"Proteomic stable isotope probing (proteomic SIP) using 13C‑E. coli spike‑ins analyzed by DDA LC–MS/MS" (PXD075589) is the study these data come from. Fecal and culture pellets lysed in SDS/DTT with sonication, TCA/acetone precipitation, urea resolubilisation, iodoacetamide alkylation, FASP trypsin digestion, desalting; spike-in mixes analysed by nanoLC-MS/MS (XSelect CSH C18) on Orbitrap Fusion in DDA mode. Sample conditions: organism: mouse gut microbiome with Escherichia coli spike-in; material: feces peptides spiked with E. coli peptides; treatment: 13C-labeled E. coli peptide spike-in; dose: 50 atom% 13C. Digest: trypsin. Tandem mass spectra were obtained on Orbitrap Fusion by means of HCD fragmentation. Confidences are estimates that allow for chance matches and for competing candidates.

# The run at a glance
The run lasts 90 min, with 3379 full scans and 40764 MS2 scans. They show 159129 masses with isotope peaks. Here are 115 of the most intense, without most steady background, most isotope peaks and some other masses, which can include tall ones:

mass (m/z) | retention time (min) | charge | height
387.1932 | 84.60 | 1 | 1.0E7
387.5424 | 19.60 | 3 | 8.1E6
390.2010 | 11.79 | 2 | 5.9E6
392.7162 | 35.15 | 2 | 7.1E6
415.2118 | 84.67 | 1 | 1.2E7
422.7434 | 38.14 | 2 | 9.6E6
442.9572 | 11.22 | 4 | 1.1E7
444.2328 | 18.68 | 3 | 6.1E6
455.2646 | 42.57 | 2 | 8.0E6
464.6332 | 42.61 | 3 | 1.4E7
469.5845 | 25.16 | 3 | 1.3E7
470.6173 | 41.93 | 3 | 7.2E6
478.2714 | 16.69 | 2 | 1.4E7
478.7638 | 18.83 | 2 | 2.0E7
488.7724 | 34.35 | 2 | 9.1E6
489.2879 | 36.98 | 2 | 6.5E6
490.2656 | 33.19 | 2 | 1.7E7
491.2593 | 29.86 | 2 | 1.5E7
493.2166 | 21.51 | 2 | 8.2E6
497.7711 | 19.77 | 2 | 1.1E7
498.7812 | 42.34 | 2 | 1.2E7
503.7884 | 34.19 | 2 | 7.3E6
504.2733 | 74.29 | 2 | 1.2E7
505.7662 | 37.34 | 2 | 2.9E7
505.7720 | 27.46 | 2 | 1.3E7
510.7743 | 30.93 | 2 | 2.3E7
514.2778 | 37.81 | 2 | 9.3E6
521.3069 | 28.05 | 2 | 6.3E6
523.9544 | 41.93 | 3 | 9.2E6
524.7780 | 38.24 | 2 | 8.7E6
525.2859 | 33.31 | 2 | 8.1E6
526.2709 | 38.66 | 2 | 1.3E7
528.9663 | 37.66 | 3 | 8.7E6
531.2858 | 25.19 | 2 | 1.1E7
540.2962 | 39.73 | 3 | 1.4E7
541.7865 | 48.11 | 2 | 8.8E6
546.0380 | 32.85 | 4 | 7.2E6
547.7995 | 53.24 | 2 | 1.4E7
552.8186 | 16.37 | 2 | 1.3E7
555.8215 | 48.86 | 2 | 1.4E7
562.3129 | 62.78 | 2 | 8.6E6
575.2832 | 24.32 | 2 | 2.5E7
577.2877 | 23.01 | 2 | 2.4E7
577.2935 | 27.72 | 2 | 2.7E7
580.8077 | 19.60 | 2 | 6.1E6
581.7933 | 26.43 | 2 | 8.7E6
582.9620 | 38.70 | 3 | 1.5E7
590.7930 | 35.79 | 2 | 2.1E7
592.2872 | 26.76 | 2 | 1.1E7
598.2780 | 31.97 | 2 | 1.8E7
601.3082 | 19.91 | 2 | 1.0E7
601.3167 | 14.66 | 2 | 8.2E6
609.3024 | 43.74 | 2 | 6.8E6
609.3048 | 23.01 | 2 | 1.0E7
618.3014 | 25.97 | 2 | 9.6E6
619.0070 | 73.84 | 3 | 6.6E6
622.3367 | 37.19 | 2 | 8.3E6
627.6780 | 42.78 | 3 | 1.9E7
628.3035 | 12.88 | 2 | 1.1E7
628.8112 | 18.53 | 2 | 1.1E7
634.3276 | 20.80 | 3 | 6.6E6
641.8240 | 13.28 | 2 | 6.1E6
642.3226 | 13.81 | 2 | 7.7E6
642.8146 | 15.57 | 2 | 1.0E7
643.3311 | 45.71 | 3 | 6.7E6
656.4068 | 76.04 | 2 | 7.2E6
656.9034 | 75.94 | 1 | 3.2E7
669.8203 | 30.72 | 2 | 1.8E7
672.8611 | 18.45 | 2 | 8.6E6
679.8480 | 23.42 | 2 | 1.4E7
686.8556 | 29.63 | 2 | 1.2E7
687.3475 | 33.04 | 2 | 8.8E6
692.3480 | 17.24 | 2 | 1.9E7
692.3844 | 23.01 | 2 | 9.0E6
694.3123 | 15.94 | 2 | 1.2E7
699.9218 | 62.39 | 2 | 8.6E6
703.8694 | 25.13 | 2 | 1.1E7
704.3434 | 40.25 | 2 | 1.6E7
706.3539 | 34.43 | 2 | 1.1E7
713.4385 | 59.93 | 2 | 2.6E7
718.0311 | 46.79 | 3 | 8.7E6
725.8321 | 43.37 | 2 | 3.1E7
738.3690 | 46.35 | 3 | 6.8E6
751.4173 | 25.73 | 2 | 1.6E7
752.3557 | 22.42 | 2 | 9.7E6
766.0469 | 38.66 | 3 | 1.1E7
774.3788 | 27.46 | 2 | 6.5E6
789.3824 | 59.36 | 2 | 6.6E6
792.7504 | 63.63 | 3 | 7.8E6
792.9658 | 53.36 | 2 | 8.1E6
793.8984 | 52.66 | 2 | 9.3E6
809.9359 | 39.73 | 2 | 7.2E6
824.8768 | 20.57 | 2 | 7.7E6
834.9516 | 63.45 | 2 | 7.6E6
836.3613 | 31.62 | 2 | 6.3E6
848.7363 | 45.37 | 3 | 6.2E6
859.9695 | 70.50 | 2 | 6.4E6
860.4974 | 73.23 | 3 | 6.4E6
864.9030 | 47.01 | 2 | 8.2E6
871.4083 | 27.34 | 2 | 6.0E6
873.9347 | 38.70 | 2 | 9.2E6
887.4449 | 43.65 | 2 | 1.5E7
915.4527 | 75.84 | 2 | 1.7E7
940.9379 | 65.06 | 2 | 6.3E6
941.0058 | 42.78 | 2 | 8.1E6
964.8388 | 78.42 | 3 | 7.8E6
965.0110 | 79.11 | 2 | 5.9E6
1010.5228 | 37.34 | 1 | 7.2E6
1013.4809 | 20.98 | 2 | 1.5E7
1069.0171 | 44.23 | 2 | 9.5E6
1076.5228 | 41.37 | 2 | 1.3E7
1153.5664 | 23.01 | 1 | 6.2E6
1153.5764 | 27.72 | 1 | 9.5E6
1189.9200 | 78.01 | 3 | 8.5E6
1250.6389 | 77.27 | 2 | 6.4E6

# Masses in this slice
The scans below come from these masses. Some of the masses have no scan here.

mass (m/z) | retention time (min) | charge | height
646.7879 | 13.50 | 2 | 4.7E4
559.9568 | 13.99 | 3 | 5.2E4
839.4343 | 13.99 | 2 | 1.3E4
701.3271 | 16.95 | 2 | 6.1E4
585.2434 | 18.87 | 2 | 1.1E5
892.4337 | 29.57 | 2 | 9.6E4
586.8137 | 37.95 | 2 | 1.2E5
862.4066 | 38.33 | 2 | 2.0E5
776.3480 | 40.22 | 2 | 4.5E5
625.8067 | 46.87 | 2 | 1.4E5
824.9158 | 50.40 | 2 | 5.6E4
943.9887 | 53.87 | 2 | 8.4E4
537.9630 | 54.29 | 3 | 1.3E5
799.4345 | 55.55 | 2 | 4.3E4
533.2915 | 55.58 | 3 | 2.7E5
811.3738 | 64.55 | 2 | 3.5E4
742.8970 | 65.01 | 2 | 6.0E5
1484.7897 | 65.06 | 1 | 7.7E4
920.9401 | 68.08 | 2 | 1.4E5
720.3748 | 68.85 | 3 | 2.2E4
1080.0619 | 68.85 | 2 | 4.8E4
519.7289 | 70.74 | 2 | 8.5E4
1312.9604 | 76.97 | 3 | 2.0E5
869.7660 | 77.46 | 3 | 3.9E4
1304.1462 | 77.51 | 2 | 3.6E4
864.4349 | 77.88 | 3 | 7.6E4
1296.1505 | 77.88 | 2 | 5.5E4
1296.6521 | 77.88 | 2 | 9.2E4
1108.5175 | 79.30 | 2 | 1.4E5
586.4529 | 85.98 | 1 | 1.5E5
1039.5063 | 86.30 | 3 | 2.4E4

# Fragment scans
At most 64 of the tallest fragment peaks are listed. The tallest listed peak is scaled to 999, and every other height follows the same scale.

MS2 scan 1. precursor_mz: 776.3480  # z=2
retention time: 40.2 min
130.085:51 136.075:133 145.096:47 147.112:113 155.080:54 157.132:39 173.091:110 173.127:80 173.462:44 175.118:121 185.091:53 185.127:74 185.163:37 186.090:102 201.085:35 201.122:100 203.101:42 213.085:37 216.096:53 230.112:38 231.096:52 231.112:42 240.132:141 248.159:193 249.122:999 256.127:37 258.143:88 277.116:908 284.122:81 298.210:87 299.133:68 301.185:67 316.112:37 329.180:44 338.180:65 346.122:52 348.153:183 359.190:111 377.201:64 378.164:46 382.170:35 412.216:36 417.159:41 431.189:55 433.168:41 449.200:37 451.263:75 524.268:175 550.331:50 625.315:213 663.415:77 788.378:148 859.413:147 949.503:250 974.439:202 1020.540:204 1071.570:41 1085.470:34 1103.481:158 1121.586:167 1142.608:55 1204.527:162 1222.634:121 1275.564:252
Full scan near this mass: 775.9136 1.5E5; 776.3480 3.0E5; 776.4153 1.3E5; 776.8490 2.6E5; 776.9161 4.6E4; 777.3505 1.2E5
Match: FEATEDAYTFETK
How sure: near certain
Annotated peaks: y1-NH3 at 130.085, imm(Y) at 136.075, int. AT-CO at 145.096, y1 at 147.112, int. AT-H2O at 155.080, int. AT at 173.091, int. EA at 201.085, int. TE-CO at 203.101, int. TE-H2O at 213.085, int. TE at 231.096, y2 at 248.159, a2 at 249.122, b2 at 277.116, int. EDA at 316.112, int. TED at 346.122, b3 at 348.153, y3-H2O at 359.190, y3 at 377.201, int. TFE at 378.164, int. ATED at 417.159, b4-H2O at 431.189, b4 at 449.200, y4 at 524.268, y5 at 625.315, y6 at 788.378, y7 at 859.413, y8 at 974.439, y9-H2O at 1085.470, y9 at 1103.481, y10 at 1204.527, y11 at 1275.564

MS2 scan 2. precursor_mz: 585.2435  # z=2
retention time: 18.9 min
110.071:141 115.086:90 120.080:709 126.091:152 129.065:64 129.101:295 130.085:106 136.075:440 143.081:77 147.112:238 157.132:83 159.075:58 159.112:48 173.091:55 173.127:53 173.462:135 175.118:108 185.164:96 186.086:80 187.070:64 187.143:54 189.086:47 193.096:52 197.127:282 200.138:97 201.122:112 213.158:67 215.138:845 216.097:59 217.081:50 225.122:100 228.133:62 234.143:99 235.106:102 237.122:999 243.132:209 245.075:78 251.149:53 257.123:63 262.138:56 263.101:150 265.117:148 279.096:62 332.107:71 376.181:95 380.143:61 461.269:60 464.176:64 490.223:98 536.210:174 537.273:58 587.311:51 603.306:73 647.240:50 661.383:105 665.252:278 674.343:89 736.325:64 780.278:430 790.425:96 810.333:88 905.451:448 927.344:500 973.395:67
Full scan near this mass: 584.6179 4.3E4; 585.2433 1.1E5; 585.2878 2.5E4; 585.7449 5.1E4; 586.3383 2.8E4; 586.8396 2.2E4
Match: EIFDEC[+57.0215]NDK
How sure: near certain
Annotated peaks: imm(F) at 120.080, y1-H2O at 129.101, y1-NH3 at 130.085, y1 at 147.112, a2 at 215.138, b2-H2O at 225.122, b2 at 243.132, y2 at 262.138, y3 at 376.181, y7^2 at 464.176, y4 at 536.210, y5-H2O at 647.240, y5 at 665.252, y6 at 780.278, y7 at 927.344

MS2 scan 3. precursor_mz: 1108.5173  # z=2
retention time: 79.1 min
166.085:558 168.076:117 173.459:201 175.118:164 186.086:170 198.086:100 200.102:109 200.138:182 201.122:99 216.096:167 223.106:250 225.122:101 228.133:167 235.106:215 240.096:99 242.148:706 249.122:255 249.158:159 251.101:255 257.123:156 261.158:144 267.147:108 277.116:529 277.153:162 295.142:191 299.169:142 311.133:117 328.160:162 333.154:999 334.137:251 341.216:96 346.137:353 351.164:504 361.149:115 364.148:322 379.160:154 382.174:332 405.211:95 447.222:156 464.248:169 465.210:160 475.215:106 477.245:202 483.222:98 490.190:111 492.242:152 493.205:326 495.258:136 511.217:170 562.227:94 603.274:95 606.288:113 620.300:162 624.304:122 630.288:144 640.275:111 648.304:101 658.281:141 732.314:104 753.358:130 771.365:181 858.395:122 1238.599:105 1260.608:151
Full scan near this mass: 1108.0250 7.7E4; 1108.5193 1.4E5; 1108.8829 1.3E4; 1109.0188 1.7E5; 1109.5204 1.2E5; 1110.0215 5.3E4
Match: FESFFLSSTEAQQSYLQGF
How sure: near certain
Annotated peaks: y1 at 166.085, y2 at 223.106, a2 at 249.122, b2 at 277.116, int. LQG at 299.169, int. AQQ at 328.160, y3-H2O at 333.154, y3-NH3 at 334.137, b3-H2O at 346.137, y3 at 351.164, int. QSY-H2O at 361.149, b3 at 364.148, int. QSY at 379.160, int. SFF at 382.174, int. YLQ at 405.211, y4-NH3 at 447.222, y4 at 464.248, a4 at 483.222, int. QSYL at 492.242, b4-H2O at 493.205, int. SFFL at 495.258, b4 at 511.217, a5 at 630.288, b5-H2O at 640.275, b5 at 658.281, b6-H2O at 753.358, b6 at 771.365, b7 at 858.395

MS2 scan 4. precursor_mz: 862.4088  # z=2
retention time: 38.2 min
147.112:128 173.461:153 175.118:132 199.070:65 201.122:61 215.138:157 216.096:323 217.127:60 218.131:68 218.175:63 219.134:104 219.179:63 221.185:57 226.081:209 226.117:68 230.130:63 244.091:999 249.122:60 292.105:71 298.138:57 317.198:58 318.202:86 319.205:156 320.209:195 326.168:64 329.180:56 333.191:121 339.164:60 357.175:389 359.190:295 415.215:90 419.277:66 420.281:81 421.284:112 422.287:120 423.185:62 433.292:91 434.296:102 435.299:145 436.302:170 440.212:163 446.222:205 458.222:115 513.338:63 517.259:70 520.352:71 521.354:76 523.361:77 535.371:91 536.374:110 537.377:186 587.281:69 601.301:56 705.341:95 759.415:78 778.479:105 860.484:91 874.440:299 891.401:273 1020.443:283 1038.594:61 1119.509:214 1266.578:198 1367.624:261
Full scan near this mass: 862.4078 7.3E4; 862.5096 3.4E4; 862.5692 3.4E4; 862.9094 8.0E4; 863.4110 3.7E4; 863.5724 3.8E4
Match: NEITFVEGESTASPDK
How sure: near certain
Annotated peaks: y1 at 147.112, int. IT at 215.138, a2 at 216.096, b2-H2O at 226.081, b2 at 244.091, int. TF at 249.122, a3 at 329.180, b3-H2O at 339.164, b3 at 357.175, y3 at 359.190, b4-H2O at 440.212, y4 at 446.222, b4 at 458.222, y5 at 517.259, b5-H2O at 587.281, y7 at 705.341, y9 at 891.401, y10 at 1020.443, y11 at 1119.509, y12 at 1266.578, y13 at 1367.624

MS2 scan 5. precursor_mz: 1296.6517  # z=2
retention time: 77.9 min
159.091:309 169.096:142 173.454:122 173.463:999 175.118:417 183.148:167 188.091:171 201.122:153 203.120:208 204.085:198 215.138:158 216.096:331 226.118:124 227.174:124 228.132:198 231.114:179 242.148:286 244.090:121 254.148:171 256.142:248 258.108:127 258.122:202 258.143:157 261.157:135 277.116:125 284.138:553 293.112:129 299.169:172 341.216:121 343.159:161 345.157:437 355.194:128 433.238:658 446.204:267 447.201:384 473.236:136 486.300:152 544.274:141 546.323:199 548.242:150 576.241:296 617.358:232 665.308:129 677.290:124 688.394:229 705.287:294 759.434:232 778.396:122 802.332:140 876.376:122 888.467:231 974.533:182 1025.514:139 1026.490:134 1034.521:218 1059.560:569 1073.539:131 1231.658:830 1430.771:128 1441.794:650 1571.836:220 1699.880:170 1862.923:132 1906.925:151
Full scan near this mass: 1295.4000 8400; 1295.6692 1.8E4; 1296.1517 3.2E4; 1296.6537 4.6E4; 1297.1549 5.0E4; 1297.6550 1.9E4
Match: MVNTPWYEEPIPFVEAAAIGTQK selected as M+1
How sure: near certain
Annotated peaks: imm(W) at 159.091, a2 at 203.120, b2 at 231.114, int. AIG at 242.148, y2-NH3 at 258.143, int. EAAA at 343.159, b3 at 345.157, y4 at 433.238, b4 at 446.204, int. PWY at 447.201, int. PFVE at 473.236, int. PFVEA at 544.274, y5 at 546.323, int. TPWY at 548.242, int. PWYE at 576.241, y6 at 617.358, y7 at 688.394, int. PWYEE at 705.287, y8 at 759.434, int. PWYEEP at 802.332, y9 at 888.467, y19^2 at 1073.539, y12 at 1231.658, y14 at 1441.794, y16 at 1699.880

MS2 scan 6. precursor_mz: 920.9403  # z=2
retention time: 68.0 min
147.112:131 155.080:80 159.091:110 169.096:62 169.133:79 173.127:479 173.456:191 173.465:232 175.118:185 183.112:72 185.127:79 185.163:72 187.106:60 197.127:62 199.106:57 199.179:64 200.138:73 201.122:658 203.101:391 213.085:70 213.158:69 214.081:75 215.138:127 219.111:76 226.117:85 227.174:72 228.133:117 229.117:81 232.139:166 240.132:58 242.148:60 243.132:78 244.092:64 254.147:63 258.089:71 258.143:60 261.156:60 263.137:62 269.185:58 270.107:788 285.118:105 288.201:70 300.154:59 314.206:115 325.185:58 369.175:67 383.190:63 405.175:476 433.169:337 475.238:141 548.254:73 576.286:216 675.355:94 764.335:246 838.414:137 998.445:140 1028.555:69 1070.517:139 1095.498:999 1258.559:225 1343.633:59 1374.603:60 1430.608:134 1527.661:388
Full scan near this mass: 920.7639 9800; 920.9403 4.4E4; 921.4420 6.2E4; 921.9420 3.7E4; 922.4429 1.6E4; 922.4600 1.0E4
Match: SLLPGDYPC[+57.0215]YVTGWGR
How sure: near certain
Annotated peaks: int. PG at 155.080, imm(W) at 159.091, a2 at 173.127, y1 at 175.118, b2-H2O at 183.112, int. LL-CO at 199.179, b2 at 201.122, int. LL at 227.174, y2 at 232.139, int. VTG-H2O at 240.132, int. PC[+57.0215] at 258.089, int. VTG at 258.143, int. YV at 263.137, int. PGD at 270.107, b3 at 314.206, int. LPGD at 383.190, int. PGDY at 433.169, y4 at 475.238, y9^2 at 548.254, y5 at 576.286, y6 at 675.355, y13^2 at 764.335, y7 at 838.414, y8 at 998.445, y9 at 1095.498, y10 at 1258.559, y12 at 1430.608, y13 at 1527.661

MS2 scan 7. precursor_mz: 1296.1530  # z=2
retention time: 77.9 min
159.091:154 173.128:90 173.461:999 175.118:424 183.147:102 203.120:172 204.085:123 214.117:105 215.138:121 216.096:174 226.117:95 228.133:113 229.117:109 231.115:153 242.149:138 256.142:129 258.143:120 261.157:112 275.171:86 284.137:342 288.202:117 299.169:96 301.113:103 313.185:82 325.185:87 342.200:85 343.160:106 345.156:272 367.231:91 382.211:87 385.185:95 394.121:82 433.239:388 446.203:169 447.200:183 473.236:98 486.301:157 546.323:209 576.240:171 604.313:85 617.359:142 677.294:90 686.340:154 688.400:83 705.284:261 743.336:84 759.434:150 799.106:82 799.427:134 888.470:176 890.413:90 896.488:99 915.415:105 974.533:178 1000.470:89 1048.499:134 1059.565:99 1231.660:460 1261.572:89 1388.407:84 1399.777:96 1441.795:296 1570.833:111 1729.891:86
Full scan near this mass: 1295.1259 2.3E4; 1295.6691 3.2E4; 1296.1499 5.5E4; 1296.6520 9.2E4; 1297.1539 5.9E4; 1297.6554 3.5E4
Match: MVNTPWYEEPIPFVEAAAIGTQK
How sure: near certain
Annotated peaks: imm(W) at 159.091, a2 at 203.120, int. AAA at 214.117, b2 at 231.115, int. AIG at 242.149, y2-NH3 at 258.143, y2 at 275.171, int. AAIG at 313.185, int. EAAA at 343.160, b3 at 345.156, int. TPW at 385.185, y4 at 433.239, b4 at 446.203, int. PWY at 447.200, int. PFVE at 473.236, y5 at 546.323, int. PWYE at 576.240, y6 at 617.359, y7 at 688.400, int. PWYEE at 705.284, y8 at 759.434, y9 at 888.470, y12 at 1231.660, y14 at 1441.795, y15 at 1570.833

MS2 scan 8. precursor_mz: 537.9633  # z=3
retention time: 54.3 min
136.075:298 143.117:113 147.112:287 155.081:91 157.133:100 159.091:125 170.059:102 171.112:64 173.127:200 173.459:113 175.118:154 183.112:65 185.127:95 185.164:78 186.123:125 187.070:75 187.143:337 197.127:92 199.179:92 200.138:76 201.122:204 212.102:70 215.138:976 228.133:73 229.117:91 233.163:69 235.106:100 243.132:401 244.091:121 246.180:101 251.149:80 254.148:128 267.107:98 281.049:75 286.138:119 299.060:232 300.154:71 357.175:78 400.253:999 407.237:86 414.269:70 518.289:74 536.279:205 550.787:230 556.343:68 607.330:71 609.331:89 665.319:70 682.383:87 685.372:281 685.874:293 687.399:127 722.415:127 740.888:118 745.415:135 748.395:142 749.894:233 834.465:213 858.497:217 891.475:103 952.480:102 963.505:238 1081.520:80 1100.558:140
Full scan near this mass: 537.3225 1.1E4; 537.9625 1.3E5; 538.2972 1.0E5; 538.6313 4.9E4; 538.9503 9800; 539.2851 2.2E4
Match: none found

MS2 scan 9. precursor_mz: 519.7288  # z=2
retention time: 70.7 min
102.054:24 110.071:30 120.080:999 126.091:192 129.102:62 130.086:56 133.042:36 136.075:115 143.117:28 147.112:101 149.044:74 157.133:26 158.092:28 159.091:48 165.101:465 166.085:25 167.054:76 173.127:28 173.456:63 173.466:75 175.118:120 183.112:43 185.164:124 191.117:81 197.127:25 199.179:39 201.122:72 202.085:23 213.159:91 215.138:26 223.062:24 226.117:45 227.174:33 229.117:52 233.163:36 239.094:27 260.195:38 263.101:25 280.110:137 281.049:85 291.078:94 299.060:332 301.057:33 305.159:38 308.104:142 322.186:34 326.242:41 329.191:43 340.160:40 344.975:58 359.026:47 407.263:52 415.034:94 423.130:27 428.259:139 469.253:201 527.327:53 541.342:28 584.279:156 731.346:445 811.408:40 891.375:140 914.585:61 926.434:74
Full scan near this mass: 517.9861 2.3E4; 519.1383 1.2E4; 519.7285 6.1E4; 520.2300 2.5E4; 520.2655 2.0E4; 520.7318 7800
Match: FC[+57.0215]FDFFR
How sure: near certain
Annotated peaks: imm(F) at 120.080, imm(C(cam)) at 133.042, y1-NH3 at 158.092, y1 at 175.118, a2 at 280.110, y2-NH3 at 305.159, b2 at 308.104, y2 at 322.186, int. C[+57.0215]FD at 423.130, y3 at 469.253, y4 at 584.279, y5 at 731.346, y6 at 891.375

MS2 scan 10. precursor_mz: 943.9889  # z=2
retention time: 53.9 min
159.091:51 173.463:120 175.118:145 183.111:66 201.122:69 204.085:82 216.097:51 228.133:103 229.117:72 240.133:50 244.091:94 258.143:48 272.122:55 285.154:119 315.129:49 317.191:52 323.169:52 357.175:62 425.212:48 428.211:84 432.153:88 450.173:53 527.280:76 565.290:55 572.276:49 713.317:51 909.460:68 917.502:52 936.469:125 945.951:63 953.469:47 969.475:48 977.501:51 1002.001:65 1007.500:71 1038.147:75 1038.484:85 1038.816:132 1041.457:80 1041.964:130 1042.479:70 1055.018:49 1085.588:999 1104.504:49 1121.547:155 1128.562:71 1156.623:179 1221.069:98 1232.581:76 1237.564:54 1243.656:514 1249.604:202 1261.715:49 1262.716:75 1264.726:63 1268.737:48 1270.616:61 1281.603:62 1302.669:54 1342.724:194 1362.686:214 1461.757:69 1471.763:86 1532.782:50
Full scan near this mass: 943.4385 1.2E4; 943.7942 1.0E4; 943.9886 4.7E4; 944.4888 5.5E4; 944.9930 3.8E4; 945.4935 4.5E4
Match: none found

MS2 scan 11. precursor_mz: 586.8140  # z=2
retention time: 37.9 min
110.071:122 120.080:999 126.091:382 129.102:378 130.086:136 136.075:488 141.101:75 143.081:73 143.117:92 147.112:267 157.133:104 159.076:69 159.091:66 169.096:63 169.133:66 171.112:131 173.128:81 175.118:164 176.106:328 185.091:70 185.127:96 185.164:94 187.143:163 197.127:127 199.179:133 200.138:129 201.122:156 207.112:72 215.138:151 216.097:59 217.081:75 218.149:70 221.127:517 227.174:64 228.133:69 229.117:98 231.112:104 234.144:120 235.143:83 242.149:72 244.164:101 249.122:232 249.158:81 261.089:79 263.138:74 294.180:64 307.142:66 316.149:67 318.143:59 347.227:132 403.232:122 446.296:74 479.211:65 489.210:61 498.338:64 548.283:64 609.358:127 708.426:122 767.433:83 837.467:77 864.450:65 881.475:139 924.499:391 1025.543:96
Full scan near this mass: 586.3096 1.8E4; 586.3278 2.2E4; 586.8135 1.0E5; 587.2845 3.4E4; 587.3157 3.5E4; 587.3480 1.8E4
Match: FTSEVYVLSK
How sure: near certain
Annotated peaks: imm(F) at 120.080, y1-H2O at 129.102, y1-NH3 at 130.086, imm(Y) at 136.075, y1 at 147.112, int. LS-CO at 173.128, int. LS at 201.122, int. SE at 217.081, a2 at 221.127, int. EV at 229.117, b2-H2O at 231.112, y2 at 234.144, int. VY-CO at 235.143, b2 at 249.122, int. VY at 263.138, int. SEV at 316.149, b3-H2O at 318.143, y3 at 347.227, y4 at 446.296, int. SEVY at 479.211, y5 at 609.358, y6 at 708.426, y7 at 837.467, y8 at 924.499, y9 at 1025.543

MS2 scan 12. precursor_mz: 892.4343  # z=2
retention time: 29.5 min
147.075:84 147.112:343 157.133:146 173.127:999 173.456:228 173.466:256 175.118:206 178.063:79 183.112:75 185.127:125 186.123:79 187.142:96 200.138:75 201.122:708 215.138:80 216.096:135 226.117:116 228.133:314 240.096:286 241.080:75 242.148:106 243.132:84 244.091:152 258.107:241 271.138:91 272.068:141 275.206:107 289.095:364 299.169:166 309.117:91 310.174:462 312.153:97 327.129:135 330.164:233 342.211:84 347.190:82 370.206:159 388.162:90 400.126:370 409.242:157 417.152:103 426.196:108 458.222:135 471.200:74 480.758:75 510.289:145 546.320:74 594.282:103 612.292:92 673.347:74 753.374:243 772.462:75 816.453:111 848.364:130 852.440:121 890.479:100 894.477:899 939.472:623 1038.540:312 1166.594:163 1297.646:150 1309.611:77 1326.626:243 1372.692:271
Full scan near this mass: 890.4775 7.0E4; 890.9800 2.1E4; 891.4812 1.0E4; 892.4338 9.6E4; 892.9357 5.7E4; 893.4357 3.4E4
Match: TVEQC[+57.0215]QVSVNETVYK
How sure: near certain
Annotated peaks: y1 at 147.112, a2 at 173.127, b2-H2O at 183.112, int. QV-CO at 200.138, b2 at 201.122, int. NE-CO at 216.096, int. QV at 228.133, int. EQ-H2O at 240.096, int. NE at 244.091, int. EQ at 258.107, int. QC[+57.0215] at 289.095, y2 at 310.174, b3-H2O at 312.153, b3 at 330.164, int. C[+57.0215]QV at 388.162, y3 at 409.242, int. QC[+57.0215]Q at 417.152, b4 at 458.222, y4 at 510.289, y6 at 753.374, y7 at 852.440, y8 at 939.472, y9 at 1038.540, y10 at 1166.594, y11-NH3 at 1309.611, y11 at 1326.626

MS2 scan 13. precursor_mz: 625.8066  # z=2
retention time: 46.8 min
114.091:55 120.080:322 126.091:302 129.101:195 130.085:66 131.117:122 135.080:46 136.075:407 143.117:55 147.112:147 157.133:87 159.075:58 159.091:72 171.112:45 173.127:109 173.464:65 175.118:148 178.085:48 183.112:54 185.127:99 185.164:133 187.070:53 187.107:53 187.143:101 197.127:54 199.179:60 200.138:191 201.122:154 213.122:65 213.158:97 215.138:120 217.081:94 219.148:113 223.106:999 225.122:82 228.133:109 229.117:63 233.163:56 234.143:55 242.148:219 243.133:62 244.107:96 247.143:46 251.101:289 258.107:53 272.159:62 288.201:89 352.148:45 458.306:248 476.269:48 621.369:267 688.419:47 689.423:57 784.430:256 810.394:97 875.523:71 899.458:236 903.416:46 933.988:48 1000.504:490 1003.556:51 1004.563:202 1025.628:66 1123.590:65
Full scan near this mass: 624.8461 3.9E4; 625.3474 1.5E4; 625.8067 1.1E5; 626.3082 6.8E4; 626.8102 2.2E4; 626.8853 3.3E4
Match: SYTDYYGIIR
How sure: near certain
Annotated peaks: imm(Y) at 136.075, int. GI-CO at 143.117, int. GI at 171.112, y1 at 175.118, int. TD at 217.081, a2 at 223.106, b2 at 251.101, y2 at 288.201, b3 at 352.148, y4 at 458.306, y5 at 621.369, y6 at 784.430, y7 at 899.458, y8 at 1000.504

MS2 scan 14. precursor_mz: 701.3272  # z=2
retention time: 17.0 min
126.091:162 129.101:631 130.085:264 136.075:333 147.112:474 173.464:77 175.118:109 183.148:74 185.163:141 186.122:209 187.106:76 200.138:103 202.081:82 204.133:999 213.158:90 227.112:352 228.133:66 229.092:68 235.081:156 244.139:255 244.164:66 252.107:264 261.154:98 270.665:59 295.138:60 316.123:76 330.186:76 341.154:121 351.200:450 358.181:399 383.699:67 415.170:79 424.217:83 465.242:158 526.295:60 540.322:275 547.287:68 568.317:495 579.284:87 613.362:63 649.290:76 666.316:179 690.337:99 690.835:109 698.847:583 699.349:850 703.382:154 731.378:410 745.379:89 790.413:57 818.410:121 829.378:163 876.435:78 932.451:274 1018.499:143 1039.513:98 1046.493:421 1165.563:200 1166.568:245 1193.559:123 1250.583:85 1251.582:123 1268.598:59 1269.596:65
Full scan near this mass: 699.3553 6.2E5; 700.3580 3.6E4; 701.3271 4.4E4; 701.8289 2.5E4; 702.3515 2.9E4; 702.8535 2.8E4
Match: NHYASEYIYNK
How sure: very likely
Annotated peaks: y1-H2O at 129.101, y1-NH3 at 130.085, imm(Y) at 136.075, y1 at 147.112, b2-NH3 at 235.081, b2 at 252.107, y2 at 261.154, b3 at 415.170, y3 at 424.217

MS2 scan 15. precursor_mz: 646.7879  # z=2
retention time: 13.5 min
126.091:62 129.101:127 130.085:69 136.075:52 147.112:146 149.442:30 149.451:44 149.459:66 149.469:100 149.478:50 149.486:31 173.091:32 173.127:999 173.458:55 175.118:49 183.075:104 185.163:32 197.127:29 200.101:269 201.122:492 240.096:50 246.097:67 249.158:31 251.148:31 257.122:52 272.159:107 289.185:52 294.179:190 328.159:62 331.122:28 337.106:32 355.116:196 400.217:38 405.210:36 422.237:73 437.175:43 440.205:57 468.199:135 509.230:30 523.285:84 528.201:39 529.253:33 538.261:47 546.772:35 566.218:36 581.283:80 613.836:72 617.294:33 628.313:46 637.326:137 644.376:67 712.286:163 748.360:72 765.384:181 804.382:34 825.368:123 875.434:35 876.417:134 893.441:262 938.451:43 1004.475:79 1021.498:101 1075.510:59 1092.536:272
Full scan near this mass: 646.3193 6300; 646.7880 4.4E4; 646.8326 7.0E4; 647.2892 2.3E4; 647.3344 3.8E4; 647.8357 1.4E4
Match: GC[+57.0215]HILPSHDEGA
How sure: near certain
Annotated peaks: b3-H2O at 337.106, b3 at 355.116, a4 at 440.205, b4 at 468.199, b9^2 at 509.230, y5 at 528.201, y10-H2O^2 at 529.253, y10^2 at 538.261, b5 at 581.283, y7 at 712.286, y8 at 825.368, y9 at 938.451, y10 at 1075.510

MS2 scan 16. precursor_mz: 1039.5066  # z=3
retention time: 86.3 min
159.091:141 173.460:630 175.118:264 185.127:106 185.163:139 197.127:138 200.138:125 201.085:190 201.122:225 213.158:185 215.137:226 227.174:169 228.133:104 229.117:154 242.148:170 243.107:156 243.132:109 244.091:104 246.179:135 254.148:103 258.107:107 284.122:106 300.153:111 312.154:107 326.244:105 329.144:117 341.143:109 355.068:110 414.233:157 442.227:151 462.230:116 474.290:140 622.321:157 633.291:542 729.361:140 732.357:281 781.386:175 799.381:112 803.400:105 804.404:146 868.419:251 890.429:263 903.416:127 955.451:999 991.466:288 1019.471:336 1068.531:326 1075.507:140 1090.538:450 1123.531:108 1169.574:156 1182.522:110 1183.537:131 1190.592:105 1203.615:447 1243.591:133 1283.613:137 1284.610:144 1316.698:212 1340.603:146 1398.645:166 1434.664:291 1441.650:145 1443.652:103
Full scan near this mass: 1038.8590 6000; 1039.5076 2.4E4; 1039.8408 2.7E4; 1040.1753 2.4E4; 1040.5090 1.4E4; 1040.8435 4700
Match: KYPTDGSEIVLLTDGEDNTISSC[+57.0215]FDLVK
How sure: very likely
Annotated peaks: y2 at 246.179, int. IVL at 326.244, y4 at 474.290, y6 at 781.386, y7 at 868.419, y8 at 955.451, b9 at 991.466, y9 at 1068.531, b10 at 1090.538, y10 at 1169.574, b11 at 1203.615, y11 at 1283.613, y11 M+1 at 1284.610, b12 at 1316.698, y12 at 1398.645

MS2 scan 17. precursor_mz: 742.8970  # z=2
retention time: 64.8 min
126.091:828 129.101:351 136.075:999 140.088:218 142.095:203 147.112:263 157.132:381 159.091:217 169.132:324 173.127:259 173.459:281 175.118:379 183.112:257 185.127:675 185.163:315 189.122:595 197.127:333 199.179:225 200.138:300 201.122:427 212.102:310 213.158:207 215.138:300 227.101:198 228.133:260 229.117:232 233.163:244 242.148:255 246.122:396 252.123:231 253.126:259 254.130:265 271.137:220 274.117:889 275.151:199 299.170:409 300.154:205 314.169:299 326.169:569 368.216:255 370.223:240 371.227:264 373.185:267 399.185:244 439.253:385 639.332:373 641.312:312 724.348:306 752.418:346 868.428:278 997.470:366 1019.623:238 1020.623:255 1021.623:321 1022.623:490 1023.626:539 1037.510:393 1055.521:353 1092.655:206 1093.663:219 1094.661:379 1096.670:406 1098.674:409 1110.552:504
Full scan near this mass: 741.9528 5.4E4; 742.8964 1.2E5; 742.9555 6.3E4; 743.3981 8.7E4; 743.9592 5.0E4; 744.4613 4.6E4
Match: LAEPVELSDTIQVA
How sure: very likely
Annotated peaks: a2 at 157.132, b2 at 185.127, y2 at 189.122, y3-H2O at 299.170, y3-NH3 at 300.154, b3 at 314.169, b6 at 639.332, b7 at 752.418, b10-H2O at 1037.510, b10 at 1055.521

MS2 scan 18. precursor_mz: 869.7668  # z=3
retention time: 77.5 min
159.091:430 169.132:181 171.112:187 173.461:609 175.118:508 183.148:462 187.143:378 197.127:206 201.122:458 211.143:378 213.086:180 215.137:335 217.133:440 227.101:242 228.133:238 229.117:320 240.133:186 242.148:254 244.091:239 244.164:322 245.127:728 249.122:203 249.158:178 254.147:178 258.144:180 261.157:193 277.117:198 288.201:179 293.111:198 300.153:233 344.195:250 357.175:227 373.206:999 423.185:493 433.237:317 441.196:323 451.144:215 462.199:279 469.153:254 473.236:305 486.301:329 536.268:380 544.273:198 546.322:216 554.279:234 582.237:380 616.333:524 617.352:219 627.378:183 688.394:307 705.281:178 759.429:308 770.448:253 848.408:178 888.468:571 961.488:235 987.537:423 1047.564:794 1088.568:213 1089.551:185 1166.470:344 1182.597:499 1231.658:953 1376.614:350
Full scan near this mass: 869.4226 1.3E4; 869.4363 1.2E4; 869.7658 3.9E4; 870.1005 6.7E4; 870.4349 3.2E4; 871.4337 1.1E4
Relative to scan 7, the neutral mass is about 15.99 Da heavier. Recurring here: that scan's y4, y5, y6, y7, y8, y9 and y12. Shifted by that mass: that scan's b4 to 462.199.
Match: M[+15.9949]VNTPWYEEPIPFVEAAAIGTQK
How sure: very likely
Annotated peaks: imm(W) at 159.091, int. AIG at 242.148, y2-NH3 at 258.144, int. VEA at 300.153, int. PFV at 344.195, y4 at 433.237, b4 at 462.199, int. PFVE at 473.236, int. PFVEA at 544.273, y5 at 546.322, y12^2 at 616.333, y6 at 617.352, y7 at 688.394, int. PWYEE at 705.281, y8 at 759.429, y9 at 888.468, y10 at 987.537, b9 at 1166.470, y12 at 1231.658, b11 at 1376.614

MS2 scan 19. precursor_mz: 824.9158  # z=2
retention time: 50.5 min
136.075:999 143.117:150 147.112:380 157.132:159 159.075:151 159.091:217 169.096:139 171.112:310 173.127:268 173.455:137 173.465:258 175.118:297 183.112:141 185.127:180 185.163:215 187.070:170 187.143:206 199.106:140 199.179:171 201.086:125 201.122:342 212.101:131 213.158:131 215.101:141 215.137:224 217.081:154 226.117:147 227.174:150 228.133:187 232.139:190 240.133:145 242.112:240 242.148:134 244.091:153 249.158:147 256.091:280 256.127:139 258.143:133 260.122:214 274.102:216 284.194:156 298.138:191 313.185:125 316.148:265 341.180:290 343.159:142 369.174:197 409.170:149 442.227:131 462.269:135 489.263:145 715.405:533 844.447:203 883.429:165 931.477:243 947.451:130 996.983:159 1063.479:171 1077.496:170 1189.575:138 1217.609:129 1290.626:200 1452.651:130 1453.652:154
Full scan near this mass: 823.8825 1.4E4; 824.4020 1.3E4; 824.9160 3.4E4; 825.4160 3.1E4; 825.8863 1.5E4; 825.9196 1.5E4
Match: TGTVTMDVANAVNEVK
How sure: very likely
Annotated peaks: y1 at 147.112, b2 at 159.075, b3-H2O at 242.112, b3 at 260.122, b4-H2O at 341.180, b5-H2O at 442.227, y4 at 489.263, y8 at 844.447, y11 at 1189.575, y12 at 1290.626

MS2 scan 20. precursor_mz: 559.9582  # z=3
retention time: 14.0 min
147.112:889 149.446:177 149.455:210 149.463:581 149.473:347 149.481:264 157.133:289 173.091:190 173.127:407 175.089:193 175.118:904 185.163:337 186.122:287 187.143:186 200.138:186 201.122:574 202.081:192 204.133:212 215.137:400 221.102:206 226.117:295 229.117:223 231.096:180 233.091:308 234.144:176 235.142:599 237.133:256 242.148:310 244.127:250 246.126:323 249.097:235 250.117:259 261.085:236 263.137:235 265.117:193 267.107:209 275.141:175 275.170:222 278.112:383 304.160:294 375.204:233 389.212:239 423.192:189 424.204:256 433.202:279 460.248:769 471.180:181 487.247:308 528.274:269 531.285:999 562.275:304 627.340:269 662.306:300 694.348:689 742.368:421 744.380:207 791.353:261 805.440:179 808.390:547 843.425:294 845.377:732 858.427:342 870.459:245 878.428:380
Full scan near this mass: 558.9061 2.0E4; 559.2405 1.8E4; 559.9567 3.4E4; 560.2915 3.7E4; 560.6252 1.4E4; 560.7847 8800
Match: KGQDVVDKNYAAVDR
How sure: near certain
Annotated peaks: y1 at 175.118, b2 at 186.122, int. AAV at 242.148, y3 at 389.212, y4 at 460.248, b5 at 528.274, y5 at 531.285, b6 at 627.340, y6 at 694.348, b7 at 742.368, y7 at 808.390, b8 at 870.459

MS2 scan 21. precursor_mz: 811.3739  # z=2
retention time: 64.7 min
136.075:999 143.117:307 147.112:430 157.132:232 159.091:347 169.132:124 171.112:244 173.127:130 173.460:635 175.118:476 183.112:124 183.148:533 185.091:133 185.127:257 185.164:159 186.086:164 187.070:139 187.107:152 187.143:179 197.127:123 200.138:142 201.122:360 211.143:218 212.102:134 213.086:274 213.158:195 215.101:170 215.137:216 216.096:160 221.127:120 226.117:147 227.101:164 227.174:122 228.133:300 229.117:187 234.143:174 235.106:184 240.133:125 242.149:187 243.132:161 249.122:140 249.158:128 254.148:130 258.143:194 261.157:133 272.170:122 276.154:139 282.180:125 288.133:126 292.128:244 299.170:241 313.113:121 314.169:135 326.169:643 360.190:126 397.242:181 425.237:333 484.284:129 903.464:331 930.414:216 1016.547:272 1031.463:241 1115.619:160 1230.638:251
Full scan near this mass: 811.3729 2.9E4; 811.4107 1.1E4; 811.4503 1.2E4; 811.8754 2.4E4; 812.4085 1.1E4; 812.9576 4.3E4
Match: ADFSGLTGSFTFDEK
How sure: very likely
Annotated peaks: y1 at 147.112, b2 at 187.070, y2-H2O at 258.143, y2 at 276.154, y8 at 930.414, y9 at 1031.463

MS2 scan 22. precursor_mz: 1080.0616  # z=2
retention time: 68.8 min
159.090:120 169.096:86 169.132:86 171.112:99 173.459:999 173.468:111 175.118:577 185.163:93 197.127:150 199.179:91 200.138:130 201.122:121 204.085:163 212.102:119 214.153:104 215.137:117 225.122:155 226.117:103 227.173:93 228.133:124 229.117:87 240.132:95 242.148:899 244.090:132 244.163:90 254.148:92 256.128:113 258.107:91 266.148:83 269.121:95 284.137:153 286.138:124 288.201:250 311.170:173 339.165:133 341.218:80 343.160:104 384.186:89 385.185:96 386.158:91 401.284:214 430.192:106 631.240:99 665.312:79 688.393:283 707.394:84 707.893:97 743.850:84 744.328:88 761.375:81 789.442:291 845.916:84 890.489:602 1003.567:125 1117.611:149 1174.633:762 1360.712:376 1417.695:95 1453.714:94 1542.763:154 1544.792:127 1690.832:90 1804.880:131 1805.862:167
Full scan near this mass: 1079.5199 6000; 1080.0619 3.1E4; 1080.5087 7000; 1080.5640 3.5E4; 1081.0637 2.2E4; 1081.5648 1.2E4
Match: LQLGGSDQWGNITTGTELIR
How sure: near certain
Annotated peaks: imm(W) at 159.090, int. LG at 171.112, y1 at 175.118, int. IT-H2O at 197.127, int. LI-CO at 199.179, int. NI-CO at 200.138, a2 at 214.153, int. IT at 215.137, b2-NH3 at 225.122, int. LI at 227.173, int. NI at 228.133, b2 at 242.148, int. DQ at 244.090, y2 at 288.201, y3 at 401.284, y6 at 688.393, y7 at 789.442, y15^2 at 845.916, y8 at 890.489, y9 at 1003.567, y10 at 1117.611, y11 at 1174.633, y12 at 1360.712, y15 at 1690.832, y17 at 1804.880

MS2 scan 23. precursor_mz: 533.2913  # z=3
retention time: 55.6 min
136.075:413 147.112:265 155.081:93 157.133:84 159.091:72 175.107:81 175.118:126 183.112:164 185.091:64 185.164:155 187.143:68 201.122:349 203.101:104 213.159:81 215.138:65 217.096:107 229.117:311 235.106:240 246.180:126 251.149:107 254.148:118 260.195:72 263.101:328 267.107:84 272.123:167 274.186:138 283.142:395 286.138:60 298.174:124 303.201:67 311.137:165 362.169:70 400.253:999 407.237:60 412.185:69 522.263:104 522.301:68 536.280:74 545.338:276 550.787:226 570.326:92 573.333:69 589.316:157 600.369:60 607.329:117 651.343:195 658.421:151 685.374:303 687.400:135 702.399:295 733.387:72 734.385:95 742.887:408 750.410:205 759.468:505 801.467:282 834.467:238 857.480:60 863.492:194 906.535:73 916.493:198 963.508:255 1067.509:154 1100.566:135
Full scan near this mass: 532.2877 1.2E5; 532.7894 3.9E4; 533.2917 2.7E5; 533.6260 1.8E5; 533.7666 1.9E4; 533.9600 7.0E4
Match: IDGVLHEFSSIPGVK
How sure: near certain
Annotated peaks: y1 at 147.112, a2 at 201.122, b2 at 229.117, y2 at 246.180, int. PGV at 254.148, int. DGV at 272.123, b3 at 286.138, int. SIP at 298.174, y3 at 303.201, y4 at 400.253, int. GVLH at 407.237, y10^2 at 550.787, y6 at 600.369, y11^2 at 607.329, y13^2 at 685.374, y7 at 687.400, y14^2 at 742.887, y8 at 834.467, y9 at 963.508, b10-H2O at 1067.509, y10 at 1100.566

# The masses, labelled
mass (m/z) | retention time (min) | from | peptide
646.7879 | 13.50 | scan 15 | GC[+57.0215]HILPSHDEGA
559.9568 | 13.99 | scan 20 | KGQDVVDKNYAAVDR
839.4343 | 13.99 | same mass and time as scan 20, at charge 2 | KGQDVVDKNYAAVDR
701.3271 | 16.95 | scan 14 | NHYASEYIYNK
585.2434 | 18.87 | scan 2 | EIFDEC[+57.0215]NDK
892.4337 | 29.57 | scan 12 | TVEQC[+57.0215]QVSVNETVYK
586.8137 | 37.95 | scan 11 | FTSEVYVLSK
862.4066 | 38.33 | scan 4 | NEITFVEGESTASPDK
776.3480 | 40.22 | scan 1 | FEATEDAYTFETK
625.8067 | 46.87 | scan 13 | SYTDYYGIIR
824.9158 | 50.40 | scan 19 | TGTVTMDVANAVNEVK
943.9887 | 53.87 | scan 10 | unassigned
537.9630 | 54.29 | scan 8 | unassigned
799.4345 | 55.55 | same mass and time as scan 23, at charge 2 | IDGVLHEFSSIPGVK
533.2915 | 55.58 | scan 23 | IDGVLHEFSSIPGVK
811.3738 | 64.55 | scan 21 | ADFSGLTGSFTFDEK
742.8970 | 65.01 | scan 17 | LAEPVELSDTIQVA
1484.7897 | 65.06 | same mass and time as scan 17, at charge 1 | LAEPVELSDTIQVA
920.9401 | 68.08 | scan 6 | SLLPGDYPC[+57.0215]YVTGWGR
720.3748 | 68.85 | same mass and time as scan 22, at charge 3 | LQLGGSDQWGNITTGTELIR
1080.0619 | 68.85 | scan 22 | LQLGGSDQWGNITTGTELIR
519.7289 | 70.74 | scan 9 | FC[+57.0215]FDFFR
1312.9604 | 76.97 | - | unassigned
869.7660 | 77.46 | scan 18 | M[+15.9949]VNTPWYEEPIPFVEAAAIGTQK
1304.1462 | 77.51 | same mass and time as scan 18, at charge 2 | M[+15.9949]VNTPWYEEPIPFVEAAAIGTQK
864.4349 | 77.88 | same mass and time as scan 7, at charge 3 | MVNTPWYEEPIPFVEAAAIGTQK
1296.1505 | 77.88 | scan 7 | MVNTPWYEEPIPFVEAAAIGTQK
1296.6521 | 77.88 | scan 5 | MVNTPWYEEPIPFVEAAAIGTQK selected as M+1
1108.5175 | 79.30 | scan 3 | FESFFLSSTEAQQSYLQGF
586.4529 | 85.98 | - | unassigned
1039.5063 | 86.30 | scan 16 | KYPTDGSEIVLLTDGEDNTISSC[+57.0215]FDLVK